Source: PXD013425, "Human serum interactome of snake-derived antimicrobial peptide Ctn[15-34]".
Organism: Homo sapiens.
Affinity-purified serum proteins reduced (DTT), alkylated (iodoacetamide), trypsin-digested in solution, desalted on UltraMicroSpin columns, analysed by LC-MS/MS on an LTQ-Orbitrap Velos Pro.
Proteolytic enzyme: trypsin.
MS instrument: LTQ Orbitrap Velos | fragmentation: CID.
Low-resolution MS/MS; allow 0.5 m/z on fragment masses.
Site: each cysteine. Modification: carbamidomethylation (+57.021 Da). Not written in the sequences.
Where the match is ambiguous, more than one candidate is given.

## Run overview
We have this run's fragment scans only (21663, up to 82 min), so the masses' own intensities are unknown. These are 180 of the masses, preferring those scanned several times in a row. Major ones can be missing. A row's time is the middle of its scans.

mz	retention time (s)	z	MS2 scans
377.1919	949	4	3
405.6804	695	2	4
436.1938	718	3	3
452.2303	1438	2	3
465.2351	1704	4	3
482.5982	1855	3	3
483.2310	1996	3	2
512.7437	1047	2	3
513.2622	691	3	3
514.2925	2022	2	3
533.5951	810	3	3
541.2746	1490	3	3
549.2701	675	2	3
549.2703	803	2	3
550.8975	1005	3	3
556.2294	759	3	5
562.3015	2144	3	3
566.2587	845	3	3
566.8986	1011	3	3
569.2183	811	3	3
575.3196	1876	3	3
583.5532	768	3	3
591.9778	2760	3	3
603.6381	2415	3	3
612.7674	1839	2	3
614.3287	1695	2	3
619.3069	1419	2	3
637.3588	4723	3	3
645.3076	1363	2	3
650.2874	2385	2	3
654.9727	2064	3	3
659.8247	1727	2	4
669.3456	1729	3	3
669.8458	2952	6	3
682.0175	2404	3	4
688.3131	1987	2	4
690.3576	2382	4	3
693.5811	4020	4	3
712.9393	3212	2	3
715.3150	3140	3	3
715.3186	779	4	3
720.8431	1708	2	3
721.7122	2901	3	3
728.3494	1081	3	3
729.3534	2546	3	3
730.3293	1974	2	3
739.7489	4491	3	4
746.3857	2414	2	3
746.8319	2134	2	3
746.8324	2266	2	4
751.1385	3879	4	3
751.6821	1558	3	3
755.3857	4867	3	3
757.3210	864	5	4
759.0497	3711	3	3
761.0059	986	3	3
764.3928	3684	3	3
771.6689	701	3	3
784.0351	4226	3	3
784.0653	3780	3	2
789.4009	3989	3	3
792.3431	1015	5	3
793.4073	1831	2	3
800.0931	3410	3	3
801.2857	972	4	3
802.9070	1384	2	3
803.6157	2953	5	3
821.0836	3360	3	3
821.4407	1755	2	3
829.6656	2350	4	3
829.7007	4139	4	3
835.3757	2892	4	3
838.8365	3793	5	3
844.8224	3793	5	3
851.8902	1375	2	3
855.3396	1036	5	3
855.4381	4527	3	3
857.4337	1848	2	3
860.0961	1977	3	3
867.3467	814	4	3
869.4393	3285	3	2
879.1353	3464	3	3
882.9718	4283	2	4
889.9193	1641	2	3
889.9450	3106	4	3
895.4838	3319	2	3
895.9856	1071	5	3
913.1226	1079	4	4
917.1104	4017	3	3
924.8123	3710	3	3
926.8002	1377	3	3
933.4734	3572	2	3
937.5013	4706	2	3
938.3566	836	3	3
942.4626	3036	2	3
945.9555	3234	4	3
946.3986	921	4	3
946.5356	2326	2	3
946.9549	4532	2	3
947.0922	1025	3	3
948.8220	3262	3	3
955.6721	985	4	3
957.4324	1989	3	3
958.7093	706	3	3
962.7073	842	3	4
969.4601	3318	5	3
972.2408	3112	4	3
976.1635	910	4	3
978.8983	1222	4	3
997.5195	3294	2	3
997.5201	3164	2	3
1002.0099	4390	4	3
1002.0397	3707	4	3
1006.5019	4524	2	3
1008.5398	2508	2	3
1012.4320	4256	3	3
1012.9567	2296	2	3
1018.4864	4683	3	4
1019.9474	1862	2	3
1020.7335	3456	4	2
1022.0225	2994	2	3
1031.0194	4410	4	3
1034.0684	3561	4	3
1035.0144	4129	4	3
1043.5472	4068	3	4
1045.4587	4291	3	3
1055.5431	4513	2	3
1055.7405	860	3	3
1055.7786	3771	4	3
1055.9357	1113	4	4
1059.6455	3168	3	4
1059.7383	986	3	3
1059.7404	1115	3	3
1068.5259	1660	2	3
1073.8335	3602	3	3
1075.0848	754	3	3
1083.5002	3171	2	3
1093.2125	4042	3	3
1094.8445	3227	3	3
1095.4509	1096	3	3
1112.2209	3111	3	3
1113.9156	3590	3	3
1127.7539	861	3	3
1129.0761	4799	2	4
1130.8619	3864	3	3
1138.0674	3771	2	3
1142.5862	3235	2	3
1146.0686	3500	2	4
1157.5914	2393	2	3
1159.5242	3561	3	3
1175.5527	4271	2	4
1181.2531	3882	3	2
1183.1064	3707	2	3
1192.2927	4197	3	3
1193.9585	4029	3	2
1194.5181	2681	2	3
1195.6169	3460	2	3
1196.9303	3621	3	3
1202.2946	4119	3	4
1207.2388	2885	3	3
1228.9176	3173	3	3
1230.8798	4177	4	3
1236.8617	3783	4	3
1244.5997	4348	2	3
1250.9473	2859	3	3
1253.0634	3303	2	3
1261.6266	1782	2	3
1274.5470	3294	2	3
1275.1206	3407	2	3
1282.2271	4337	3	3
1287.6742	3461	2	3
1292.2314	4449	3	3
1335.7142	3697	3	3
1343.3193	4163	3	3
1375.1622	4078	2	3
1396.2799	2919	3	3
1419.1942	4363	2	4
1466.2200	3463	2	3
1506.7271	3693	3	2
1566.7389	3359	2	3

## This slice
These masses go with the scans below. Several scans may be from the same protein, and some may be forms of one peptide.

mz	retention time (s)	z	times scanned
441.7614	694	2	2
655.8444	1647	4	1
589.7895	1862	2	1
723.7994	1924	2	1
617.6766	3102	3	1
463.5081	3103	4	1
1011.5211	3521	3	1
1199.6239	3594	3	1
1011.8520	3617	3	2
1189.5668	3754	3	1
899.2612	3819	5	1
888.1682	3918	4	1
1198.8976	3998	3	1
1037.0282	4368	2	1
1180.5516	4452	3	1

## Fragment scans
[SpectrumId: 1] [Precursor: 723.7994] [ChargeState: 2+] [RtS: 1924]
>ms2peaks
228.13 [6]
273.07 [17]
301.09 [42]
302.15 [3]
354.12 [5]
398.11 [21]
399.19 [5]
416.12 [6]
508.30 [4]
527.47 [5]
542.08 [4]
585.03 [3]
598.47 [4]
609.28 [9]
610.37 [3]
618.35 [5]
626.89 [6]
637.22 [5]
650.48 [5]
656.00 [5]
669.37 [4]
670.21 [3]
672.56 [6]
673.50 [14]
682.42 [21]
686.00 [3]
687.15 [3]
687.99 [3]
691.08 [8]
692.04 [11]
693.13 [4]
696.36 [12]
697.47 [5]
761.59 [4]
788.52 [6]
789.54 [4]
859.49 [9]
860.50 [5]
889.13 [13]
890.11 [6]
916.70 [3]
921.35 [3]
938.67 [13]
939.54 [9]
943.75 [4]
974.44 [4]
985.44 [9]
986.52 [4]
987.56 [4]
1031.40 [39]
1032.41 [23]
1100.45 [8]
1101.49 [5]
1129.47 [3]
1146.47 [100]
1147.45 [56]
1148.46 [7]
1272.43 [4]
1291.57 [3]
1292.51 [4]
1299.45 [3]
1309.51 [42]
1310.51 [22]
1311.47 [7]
What each peak is: 1146.47 is y10, 1147.45 is y10 13C, 1309.51 is y11, 301.09 is b2, 1031.40 is y9, 1032.41 is y9 13C, 1310.51 is y11 13C, 398.11 is b3-H2O, 273.07 is a2, 696.36 is y6, 859.49 is y7, 609.28 is y5, 416.12 is b3, 399.19 is b3-H2O 13C, 860.50 is y7 13C, 697.47 is y6 13C, 508.30 is y4, 1292.51 is y11-NH3, 974.44 is y8, 1272.43 is b11, 1129.47 is y10-NH3, 610.37 is y5 13C, 921.35 is b8-H2O, 1291.57 is y11-H2O
Ranking:
* HYDGS[+27.9949]YSTFGER (confidence 90%)

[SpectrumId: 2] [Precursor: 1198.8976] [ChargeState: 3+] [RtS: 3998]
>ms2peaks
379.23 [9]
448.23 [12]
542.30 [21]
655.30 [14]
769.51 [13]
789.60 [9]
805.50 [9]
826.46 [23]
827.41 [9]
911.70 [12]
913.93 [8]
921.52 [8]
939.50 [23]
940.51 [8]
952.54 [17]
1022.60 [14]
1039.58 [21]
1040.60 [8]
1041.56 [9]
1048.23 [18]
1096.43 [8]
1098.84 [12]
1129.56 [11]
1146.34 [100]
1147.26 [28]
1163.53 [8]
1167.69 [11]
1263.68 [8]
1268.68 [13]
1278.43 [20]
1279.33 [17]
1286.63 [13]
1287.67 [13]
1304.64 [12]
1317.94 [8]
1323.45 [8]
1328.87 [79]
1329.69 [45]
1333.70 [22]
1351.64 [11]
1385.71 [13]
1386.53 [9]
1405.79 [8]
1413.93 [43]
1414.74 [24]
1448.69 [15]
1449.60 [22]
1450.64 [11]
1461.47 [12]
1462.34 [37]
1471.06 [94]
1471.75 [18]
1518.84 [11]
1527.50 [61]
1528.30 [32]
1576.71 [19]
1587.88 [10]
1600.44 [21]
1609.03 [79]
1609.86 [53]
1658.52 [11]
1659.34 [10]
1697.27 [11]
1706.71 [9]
What each peak is: 1146.34 is y20^2, 1471.06 is y26^2, 1328.87 is y23^2, 1609.03 is y28^2, 1527.50 is y27^2, 1413.93 is y25^2, 826.46 is b7, 939.50 is b8, 1333.70 is y11, 1039.58 is y9, 542.30 is b4, 1278.43 is y22^2 or b22^2, 1576.71 is y13, 1048.23 is y18^2, 952.54 is y8, 1448.69 is y12, 655.30 is b5, 1022.60 is b9-H2O or y9-NH3, 1286.63 is b11-H2O, 769.51 is b6, 1304.64 is b11, 448.23 is y4, 1658.52 is y29^2, 1587.88 is b14, 805.50 is y7, 379.23 is b3, 827.41 is b7 13C, 940.51 is b8 13C, 921.52 is b8-H2O
Ranking:
* [+27.9949]-HNVYINGITYTPVSSTNEKDMYSFLEDMGLK (confidence 85%)

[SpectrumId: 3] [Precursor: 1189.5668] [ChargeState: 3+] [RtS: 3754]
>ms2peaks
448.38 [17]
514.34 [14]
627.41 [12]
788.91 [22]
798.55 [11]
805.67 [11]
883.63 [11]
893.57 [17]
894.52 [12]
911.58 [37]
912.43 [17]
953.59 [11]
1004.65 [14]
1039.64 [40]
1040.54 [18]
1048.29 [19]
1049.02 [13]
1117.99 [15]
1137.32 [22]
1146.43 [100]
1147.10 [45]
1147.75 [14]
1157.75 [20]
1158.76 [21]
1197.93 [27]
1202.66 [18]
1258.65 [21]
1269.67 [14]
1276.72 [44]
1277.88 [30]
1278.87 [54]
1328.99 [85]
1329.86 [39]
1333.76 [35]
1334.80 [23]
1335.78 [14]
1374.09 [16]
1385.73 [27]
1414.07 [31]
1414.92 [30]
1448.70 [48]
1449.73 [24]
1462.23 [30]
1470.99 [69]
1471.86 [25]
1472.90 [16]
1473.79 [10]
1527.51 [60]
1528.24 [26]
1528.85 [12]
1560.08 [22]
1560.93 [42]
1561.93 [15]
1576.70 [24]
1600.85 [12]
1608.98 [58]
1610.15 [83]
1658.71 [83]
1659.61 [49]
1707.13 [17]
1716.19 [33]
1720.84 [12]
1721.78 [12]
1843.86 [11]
Compared with scan 2, this peptide measures about 27.99 Da lighter. Recurring here: scan 2's y18^2, y20^2, y23^2, y25^2, y26^2, y27^2, y28^2 and y29^2. Shifted by that mass: scan 2's b4 to 514.34, b5 to 627.41, b7 to 798.55, b8 to 911.58, b11 to 1276.72.
What each peak is: 1146.43 is y20^2, 1328.99 is y23^2, 1658.71 is y29^2, 1470.99 is y26^2, 1527.51 is y27^2, 1608.98 is y28^2, 1448.70 is y12, 1276.72 is b11, 1039.64 is y9, 911.58 is b8, 1333.76 is y11, 1414.07 is y25^2, 1277.88 is b11 13C, 1449.73 is y12 13C, 1576.70 is y13, 1334.80 is y11 13C, 1137.32 is y20-H2O^2, 1258.65 is b11-H2O, 1157.75 is b10-H2O, 1048.29 is y18^2, 1202.66 is y10, 1040.54 is y9 13C, 912.43 is b8 13C, 893.57 is b8-H2O, 448.38 is y4, 1117.99 is b20^2, 514.34 is b4, 1004.65 is y17^2, 627.41 is b5, 798.55 is b7
Ranking:
* HNVYINGITYTPVSSTNEKDMYSFLEDMGLK (confidence 99%)

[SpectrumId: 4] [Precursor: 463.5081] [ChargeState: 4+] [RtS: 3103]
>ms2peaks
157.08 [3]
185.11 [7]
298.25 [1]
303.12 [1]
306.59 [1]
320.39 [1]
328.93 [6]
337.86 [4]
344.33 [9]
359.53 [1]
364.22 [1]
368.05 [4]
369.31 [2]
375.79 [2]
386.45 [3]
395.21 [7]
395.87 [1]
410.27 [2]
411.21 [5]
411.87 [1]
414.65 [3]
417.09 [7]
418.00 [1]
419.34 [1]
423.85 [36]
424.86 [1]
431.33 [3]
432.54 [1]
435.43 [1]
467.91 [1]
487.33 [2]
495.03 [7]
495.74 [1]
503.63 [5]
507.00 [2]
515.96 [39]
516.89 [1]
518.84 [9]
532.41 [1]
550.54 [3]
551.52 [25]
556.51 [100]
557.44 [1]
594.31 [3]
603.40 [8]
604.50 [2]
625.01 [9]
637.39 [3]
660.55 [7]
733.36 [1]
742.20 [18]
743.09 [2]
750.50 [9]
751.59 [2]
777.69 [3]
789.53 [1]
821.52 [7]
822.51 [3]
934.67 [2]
What each peak is: 556.51 is y15^3, 515.96 is y9^2, 423.85 is y7^2, 551.52 is y10^2, 742.20 is y13^2, 625.01 is y11^2, 518.84 is y14^3, 750.50 is b7, 344.33 is y9^3, 603.40 is b6, 660.55 is y12^2, 821.52 is b8, 185.11 is b2, 337.86 is y5^2, 431.33 is y3, 777.69 is y14^2, 822.51 is b8 13C, 751.59 is b7 13C, 604.50 is b6 13C, 934.67 is b9
Ranking:
* ALLAYAFALAGN[+0.9840]QDKRK (confidence 75%)
* ALLAYAFALAGNQ[+0.9840]DKRK (confidence 20%)

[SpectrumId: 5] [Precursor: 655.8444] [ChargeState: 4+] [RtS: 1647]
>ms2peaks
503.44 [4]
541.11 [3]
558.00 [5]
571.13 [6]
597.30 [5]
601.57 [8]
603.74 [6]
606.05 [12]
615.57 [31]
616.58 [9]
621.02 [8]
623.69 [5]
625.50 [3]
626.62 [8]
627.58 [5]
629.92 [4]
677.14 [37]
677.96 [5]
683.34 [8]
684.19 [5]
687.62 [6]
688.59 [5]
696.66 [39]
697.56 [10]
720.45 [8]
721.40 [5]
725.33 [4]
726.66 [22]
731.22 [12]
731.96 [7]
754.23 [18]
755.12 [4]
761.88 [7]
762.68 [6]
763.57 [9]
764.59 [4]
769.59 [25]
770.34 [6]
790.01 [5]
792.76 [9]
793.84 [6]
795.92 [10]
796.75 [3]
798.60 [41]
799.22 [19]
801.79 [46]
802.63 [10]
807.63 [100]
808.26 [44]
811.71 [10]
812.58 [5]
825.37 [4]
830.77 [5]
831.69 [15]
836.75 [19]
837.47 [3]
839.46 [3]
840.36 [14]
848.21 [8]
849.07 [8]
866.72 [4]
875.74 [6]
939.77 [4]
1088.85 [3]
What each peak is: 807.63 is y20^3, 696.66 is y11^2, 615.57 is b11^2, 769.59 is y19^3, 726.66 is y18^3, 754.23 is y12^2, 811.71 is y13^2, 597.30 is y5, 725.33 is b7-H2O
Ranking:
* SLNEEAVKKDN[+0.9840]SVHWERPQKPK (confidence 80%)
* SLNEEAVKKDNSVHWER[+0.9840]PQKPK (confidence 5%)

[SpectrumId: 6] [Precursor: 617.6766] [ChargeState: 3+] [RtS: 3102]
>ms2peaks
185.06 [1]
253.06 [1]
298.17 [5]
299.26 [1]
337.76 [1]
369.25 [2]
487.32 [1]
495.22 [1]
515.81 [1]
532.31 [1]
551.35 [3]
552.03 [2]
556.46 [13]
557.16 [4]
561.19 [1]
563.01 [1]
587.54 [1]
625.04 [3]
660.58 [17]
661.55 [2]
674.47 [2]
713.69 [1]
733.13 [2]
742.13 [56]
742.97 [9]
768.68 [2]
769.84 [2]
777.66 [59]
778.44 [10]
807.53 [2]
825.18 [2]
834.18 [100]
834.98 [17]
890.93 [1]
What each peak is: 834.18 is y15^2, 777.66 is y14^2, 742.13 is y13^2, 660.58 is y12^2, 556.46 is y15^3, 298.17 is b3, 551.35 is y10^2, 625.04 is y11^2, 369.25 is b4, 825.18 is y15-H2O^2
Ranking:
* ALLAYAFALAGN[+0.9840]QDKRK (confidence 90%)

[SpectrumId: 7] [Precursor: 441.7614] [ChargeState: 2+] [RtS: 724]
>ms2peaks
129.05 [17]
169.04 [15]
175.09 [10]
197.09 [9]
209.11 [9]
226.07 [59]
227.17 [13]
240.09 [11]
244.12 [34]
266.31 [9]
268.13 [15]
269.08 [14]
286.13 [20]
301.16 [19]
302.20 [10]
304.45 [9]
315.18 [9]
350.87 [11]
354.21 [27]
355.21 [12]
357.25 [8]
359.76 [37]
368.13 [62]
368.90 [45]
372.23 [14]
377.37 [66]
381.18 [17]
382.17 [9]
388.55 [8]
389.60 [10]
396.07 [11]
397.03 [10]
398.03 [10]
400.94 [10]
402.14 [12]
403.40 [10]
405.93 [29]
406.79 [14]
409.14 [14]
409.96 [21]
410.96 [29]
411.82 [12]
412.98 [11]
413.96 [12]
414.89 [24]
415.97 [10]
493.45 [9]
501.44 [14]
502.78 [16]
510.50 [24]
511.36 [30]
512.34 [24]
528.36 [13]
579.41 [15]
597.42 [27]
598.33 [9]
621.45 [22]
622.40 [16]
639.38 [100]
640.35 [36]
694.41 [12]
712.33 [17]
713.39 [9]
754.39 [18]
What each peak is: 639.38 is b5, 377.37 is y6^2, 640.35 is b5 13C, 244.12 is y2, 511.36 is b4, 597.42 is y5, 286.13 is b2, 268.13 is b2-H2O, 372.23 is y3, 598.33 is y5 13C
Ranking:
* ERPQKPK (confidence 98%)

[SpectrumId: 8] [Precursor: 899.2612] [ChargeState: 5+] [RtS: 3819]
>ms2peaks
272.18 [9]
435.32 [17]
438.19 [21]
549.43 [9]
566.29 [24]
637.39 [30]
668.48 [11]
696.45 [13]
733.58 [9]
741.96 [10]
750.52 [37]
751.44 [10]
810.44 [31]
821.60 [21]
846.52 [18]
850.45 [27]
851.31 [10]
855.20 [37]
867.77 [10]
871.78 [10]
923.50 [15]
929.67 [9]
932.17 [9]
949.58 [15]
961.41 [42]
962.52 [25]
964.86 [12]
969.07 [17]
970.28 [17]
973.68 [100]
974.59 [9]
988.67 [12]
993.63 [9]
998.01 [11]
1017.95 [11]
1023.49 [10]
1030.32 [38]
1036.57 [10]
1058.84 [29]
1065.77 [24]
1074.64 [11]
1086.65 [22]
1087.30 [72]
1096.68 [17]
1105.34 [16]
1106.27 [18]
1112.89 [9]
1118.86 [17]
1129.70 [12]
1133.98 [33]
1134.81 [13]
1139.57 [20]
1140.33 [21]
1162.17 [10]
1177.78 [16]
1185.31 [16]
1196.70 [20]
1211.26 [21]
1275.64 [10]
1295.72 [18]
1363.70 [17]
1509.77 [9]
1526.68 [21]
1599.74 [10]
What each peak is: 961.41 is y9, 962.52 is y9 13C, 435.32 is b4, 1177.78 is b31^3, 1599.74 is y28^2
Ranking:
* SFSIIGDFQNGKRVSLSVYLGEFFDIHLFVNGTVTQGDQR as its M+1 isotope (confidence 30%)
* SFSIIGDFQN[+0.9840]GKRVSLSVYLGEFFDIHLFVNGTVTQGDQR (confidence 15%)

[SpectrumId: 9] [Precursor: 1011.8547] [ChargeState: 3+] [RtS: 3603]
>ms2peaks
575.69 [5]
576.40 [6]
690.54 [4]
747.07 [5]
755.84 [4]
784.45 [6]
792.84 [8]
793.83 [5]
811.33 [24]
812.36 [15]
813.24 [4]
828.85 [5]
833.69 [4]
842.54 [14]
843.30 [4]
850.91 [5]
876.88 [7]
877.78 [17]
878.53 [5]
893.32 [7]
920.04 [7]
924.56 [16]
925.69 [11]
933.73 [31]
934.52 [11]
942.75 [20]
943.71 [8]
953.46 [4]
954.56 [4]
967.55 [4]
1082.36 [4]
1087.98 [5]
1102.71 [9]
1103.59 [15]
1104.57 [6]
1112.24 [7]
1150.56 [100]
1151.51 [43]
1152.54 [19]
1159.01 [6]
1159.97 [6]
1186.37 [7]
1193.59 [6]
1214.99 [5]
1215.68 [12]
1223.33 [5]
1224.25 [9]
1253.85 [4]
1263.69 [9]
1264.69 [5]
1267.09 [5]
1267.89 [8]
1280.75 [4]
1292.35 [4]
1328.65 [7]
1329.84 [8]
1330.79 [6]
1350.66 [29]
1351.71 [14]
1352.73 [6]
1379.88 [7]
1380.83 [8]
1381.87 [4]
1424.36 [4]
What each peak is: 1150.56 is y10, 1151.51 is y10 13C, 933.73 is b16-H2O^2, 1350.66 is y12, 811.33 is y7, 942.75 is b16^2, 924.56 is y8, 812.36 is y7 13C, 842.54 is b14^2, 1351.71 is y12 13C, 1215.68 is b10, 925.69 is y8 13C, 1102.71 is b9, 1263.69 is y11, 792.84 is b13^2, 1328.65 is b11, 1379.88 is y24^2, 1112.24 is b19^2, 1264.69 is y11 13C, 1253.85 is b22^2
Ranking:
* FQVDN[+0.9840]NNRLLLQQVSLPELPGEYSMK (confidence 45%)
* FQVDNNN[+0.9840]RLLLQQVSLPELPGEYSMK (confidence 20%)
* FQ[+0.9840]VDNNNRLLLQQVSLPELPGEYSMK (confidence 15%)
* FQVDNN[+0.9840]NRLLLQQVSLPELPGEYSMK (confidence 10%)

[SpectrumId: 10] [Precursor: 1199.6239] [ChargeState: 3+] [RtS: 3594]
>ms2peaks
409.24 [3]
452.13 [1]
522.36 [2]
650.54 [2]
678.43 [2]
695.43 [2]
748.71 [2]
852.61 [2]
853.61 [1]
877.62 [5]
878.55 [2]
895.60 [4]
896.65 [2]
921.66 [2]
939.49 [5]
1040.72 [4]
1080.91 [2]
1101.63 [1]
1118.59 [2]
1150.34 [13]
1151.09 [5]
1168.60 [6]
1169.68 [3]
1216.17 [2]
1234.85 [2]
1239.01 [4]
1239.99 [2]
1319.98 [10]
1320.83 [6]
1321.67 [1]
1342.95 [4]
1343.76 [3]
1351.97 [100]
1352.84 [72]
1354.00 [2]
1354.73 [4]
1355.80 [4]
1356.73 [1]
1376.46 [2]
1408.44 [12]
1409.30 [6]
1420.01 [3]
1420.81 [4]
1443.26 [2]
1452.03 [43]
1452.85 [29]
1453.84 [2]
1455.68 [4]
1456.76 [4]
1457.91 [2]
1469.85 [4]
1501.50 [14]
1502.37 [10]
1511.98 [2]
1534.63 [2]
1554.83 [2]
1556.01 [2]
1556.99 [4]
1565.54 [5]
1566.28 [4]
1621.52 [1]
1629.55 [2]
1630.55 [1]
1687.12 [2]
What each peak is: 1351.97 is y24^2, 1452.03 is y26^2, 1501.50 is y27^2, 1150.34 is b21^2 or y10-H2O, 1408.44 is y25^2, 1168.60 is y10, 1565.54 is y28^2, 877.62 is b8-H2O, 1456.76 is y13 13C, 1455.68 is y13, 1566.28 is b28-H2O^2, 1040.72 is y18^2, 1354.73 is y12, 1355.80 is y12 13C, 895.60 is b8, 1169.68 is y10 13C, 896.65 is b8 13C, 878.55 is b8-H2O 13C
Ranking:
* LLLQQVSLPELPGEYSM[+15.9949]KVTGEGCVYLQTSLK (confidence 90%)

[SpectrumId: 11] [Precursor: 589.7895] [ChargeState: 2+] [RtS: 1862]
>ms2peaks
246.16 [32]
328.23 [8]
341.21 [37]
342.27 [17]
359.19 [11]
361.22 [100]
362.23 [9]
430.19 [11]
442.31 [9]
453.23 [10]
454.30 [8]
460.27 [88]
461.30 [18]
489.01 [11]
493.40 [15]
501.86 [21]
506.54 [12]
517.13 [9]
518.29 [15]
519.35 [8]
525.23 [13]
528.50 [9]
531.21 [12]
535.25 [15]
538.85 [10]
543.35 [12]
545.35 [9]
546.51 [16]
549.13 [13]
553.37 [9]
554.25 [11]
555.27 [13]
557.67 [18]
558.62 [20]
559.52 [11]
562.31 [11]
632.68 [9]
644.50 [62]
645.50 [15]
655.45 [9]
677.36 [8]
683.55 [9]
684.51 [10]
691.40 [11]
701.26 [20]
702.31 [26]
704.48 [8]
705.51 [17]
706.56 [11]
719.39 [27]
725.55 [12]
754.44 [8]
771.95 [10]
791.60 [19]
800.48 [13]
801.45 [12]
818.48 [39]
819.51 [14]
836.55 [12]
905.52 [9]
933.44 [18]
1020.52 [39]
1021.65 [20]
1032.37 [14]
What each peak is: 361.22 is y3, 460.27 is y4, 644.50 is y6, 818.48 is b8, 1020.52 is y9, 246.16 is a3 or y2, 719.39 is b7, 702.31 is b7-NH3, 701.26 is b7-H2O, 1021.65 is y9 13C, 791.60 is y7, 461.30 is y4 13C, 933.44 is b9, 546.51 is y10^2, 645.50 is y6 13C, 535.25 is b5, 819.51 is b8 13C, 800.48 is b8-H2O, 362.23 is y3 13C, 442.31 is y4-H2O, 905.52 is y8
Ranking:
* SAS[+27.9949]NM[+15.9949]AIVDVK (confidence 85%)

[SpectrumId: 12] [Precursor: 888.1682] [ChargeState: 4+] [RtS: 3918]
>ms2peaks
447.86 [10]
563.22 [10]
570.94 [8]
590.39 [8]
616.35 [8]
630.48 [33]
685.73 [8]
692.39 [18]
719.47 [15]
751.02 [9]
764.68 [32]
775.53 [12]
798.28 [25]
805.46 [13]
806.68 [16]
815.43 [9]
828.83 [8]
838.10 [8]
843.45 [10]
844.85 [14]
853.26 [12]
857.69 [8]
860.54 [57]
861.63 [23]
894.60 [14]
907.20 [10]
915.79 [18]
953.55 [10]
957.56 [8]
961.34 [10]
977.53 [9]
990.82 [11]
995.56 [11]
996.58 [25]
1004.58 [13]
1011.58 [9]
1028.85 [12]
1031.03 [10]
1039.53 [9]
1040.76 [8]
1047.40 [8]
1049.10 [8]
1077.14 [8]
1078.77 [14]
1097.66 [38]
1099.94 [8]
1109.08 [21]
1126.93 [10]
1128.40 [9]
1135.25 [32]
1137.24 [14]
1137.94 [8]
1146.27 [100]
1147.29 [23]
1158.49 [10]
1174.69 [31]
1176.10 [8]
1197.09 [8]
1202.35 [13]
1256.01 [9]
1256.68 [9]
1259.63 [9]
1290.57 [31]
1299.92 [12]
What each peak is: 1146.27 is y20^2, 1097.66 is y19^2, 630.48 is b11^2, 1135.25 is b30^3, 764.68 is y20^3, 1290.57 is b23-H2O^2, 1174.69 is b21^2, 798.28 is y21^3, 1109.08 is b20^2, 692.39 is y6, 806.68 is b15-H2O^2, 894.60 is b8, 1078.77 is b28^3, 805.46 is y7, 1004.58 is y17^2, 1299.92 is b23^2, 995.56 is b9, 447.86 is b8^2, 1158.49 is b10, 961.34 is y16^2, 563.22 is y5, 977.53 is b9-H2O, 1039.53 is y9, 1256.01 is b22^2, 1259.63 is b11, 815.43 is b15^2, 1099.94 is b20-H2O^2
Ranking:
* HNVYIN[-17.0265]GITYTPVSSTNEKDMYSFLEDMGLK (confidence 35%)
* HN[-17.0265]VYINGITYTPVSSTNEKDMYSFLEDMGLK (confidence 35%)

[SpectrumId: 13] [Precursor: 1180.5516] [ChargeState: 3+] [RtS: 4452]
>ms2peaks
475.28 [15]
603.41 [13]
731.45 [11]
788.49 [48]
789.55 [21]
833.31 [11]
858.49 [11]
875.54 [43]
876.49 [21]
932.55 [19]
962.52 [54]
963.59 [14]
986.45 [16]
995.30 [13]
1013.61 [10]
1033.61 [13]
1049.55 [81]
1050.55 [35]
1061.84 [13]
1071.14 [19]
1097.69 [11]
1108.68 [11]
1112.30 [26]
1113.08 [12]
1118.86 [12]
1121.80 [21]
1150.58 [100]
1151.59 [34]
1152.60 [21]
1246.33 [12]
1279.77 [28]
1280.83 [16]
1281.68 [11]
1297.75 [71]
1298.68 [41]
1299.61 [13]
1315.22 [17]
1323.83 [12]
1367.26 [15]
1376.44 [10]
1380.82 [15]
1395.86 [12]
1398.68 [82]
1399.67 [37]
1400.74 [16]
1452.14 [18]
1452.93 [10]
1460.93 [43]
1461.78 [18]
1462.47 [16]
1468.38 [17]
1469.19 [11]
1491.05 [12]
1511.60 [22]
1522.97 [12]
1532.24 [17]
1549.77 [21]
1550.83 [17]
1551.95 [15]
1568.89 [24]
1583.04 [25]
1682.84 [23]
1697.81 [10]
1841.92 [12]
What each peak is: no ion series assigned
Ranking: unassigned

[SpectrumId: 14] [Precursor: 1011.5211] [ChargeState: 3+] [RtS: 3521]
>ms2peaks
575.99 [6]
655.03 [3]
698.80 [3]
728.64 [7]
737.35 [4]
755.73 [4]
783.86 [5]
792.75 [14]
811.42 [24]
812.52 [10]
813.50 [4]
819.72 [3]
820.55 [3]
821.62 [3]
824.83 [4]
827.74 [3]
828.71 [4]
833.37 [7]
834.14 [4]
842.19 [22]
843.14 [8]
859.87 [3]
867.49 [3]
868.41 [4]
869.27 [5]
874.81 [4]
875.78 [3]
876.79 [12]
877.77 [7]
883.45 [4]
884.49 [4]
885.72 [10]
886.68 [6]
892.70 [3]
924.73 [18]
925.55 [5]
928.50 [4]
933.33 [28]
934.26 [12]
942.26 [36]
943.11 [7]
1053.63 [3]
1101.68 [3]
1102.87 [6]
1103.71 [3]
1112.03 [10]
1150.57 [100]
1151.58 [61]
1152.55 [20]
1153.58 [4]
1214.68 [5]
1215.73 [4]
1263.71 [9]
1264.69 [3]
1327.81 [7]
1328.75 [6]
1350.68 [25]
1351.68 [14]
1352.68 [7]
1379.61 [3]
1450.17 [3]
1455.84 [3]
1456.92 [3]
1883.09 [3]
What each peak is: 1150.57 is y10, 1151.58 is y10 13C, 942.26 is b16^2, 933.33 is b16-H2O^2, 1350.68 is y12, 811.42 is y7, 842.19 is b14^2, 1351.68 is y12 13C, 792.75 is b13^2, 876.79 is b15-H2O^2, 885.72 is b15^2, 812.52 is y7 13C, 1112.03 is b19^2, 1263.71 is y11, 1327.81 is b11, 1328.75 is b11 13C, 575.99 is y10^2, 1214.68 is b10, 1215.73 is b10 13C, 1455.84 is b12, 1101.68 is b9, 1456.92 is b12 13C, 1053.63 is y9, 1264.69 is y11 13C, 1883.09 is b16
Ranking:
* FQVDNNNRLLLQQVSLPELPGEYSMK (confidence 90%)

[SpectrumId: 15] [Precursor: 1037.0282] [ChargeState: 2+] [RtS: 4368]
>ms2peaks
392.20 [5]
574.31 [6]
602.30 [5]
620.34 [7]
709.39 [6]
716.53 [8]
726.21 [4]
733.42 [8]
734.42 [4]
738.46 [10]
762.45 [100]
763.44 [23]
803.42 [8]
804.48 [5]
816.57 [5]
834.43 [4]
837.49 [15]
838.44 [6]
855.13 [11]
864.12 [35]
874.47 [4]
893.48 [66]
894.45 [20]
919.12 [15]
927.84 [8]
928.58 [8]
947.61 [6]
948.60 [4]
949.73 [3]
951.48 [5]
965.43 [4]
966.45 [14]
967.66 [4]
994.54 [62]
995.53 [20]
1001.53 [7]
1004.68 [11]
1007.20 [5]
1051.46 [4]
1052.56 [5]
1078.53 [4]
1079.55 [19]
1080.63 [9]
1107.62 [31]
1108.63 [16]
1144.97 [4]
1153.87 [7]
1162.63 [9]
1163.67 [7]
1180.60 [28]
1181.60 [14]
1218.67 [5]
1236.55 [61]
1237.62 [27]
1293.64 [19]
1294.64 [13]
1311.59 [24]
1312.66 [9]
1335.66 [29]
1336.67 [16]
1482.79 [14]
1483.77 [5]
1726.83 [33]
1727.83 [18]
What each peak is: 762.45 is y6, 893.48 is y7, 994.54 is y8, 1236.55 is y10, 864.12 is y14^2, 1726.83 is y14, 1107.62 is y9, 1335.66 is y11, 1180.60 is b10, 1237.62 is y10 13C, 1311.59 is b11, 763.44 is y6 13C, 995.53 is y8 13C, 894.45 is y7 13C, 1293.64 is b11-H2O, 1079.55 is b9, 1727.83 is y14 13C, 1336.67 is y11 13C, 1108.63 is y9 13C, 837.49 is b7, 919.12 is y15-H2O^2, 1181.60 is b10 13C, 966.45 is b8, 1482.79 is y12, 855.13 is y14-H2O^2, 738.46 is b6, 1162.63 is b10-H2O, 1080.63 is b9 13C, 1312.66 is b11 13C, 1001.53 is y16^2, 838.44 is b7 13C, 574.31 is b5-NH3, 1218.67 is y10-H2O, 1483.77 is y12 13C
Ranking:
* AFQPFFVELTMPYS[+27.9949]VIR (confidence 80%)

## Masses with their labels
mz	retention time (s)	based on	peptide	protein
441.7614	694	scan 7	ERPQKPK	A2M
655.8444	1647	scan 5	SLNEEAVKKDN[+0.9840]SVHWERPQKPK (site uncertain)	A2M
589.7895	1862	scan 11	SAS[+27.9949]NM[+15.9949]AIVDVK	A2M
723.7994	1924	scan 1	HYDGS[+27.9949]YSTFGER	A2M
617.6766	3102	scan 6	ALLAYAFALAGN[+0.9840]QDKRK	A2M
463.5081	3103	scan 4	ALLAYAFALAGN[+0.9840]QDKRK (site uncertain)	A2M
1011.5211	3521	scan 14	FQVDNNNRLLLQQVSLPELPGEYSMK	A2M
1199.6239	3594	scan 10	LLLQQVSLPELPGEYSM[+15.9949]KVTGEGCVYLQTSLK	A2M
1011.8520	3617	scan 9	FQVDN[+0.9840]NNRLLLQQVSLPELPGEYSMK (site uncertain)	A2M
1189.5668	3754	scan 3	HNVYINGITYTPVSSTNEKDMYSFLEDMGLK	A2M
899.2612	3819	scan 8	SFSIIGDFQNGKRVSLSVYLGEFFDIHLFVNGTVTQGDQR as its M+1 isotope (only a guess)	VWF, if the peptide is right
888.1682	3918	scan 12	HNVYIN[-17.0265]GITYTPVSSTNEKDMYSFLEDMGLK (only a guess)	A2M, if the peptide is right
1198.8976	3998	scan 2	[+27.9949]-HNVYINGITYTPVSSTNEKDMYSFLEDMGLK	A2M
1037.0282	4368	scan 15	AFQPFFVELTMPYS[+27.9949]VIR (uncertain)	A2M (or a close relative), if the peptide is right
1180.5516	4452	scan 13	unassigned	-

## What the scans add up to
- Scans 1, 2, 3, 4, 5, 6, 7, 9, 10, 11 and 14: 8 peptides of Alpha-2-macroglobulin (A2M, P01023). These scans cover residues 646-676, 1020-1031, 1148-1164, 1169-1190, 1290-1329 and 1374-1384 of its 1474 residues. Scans 12 and 15 may belong here too.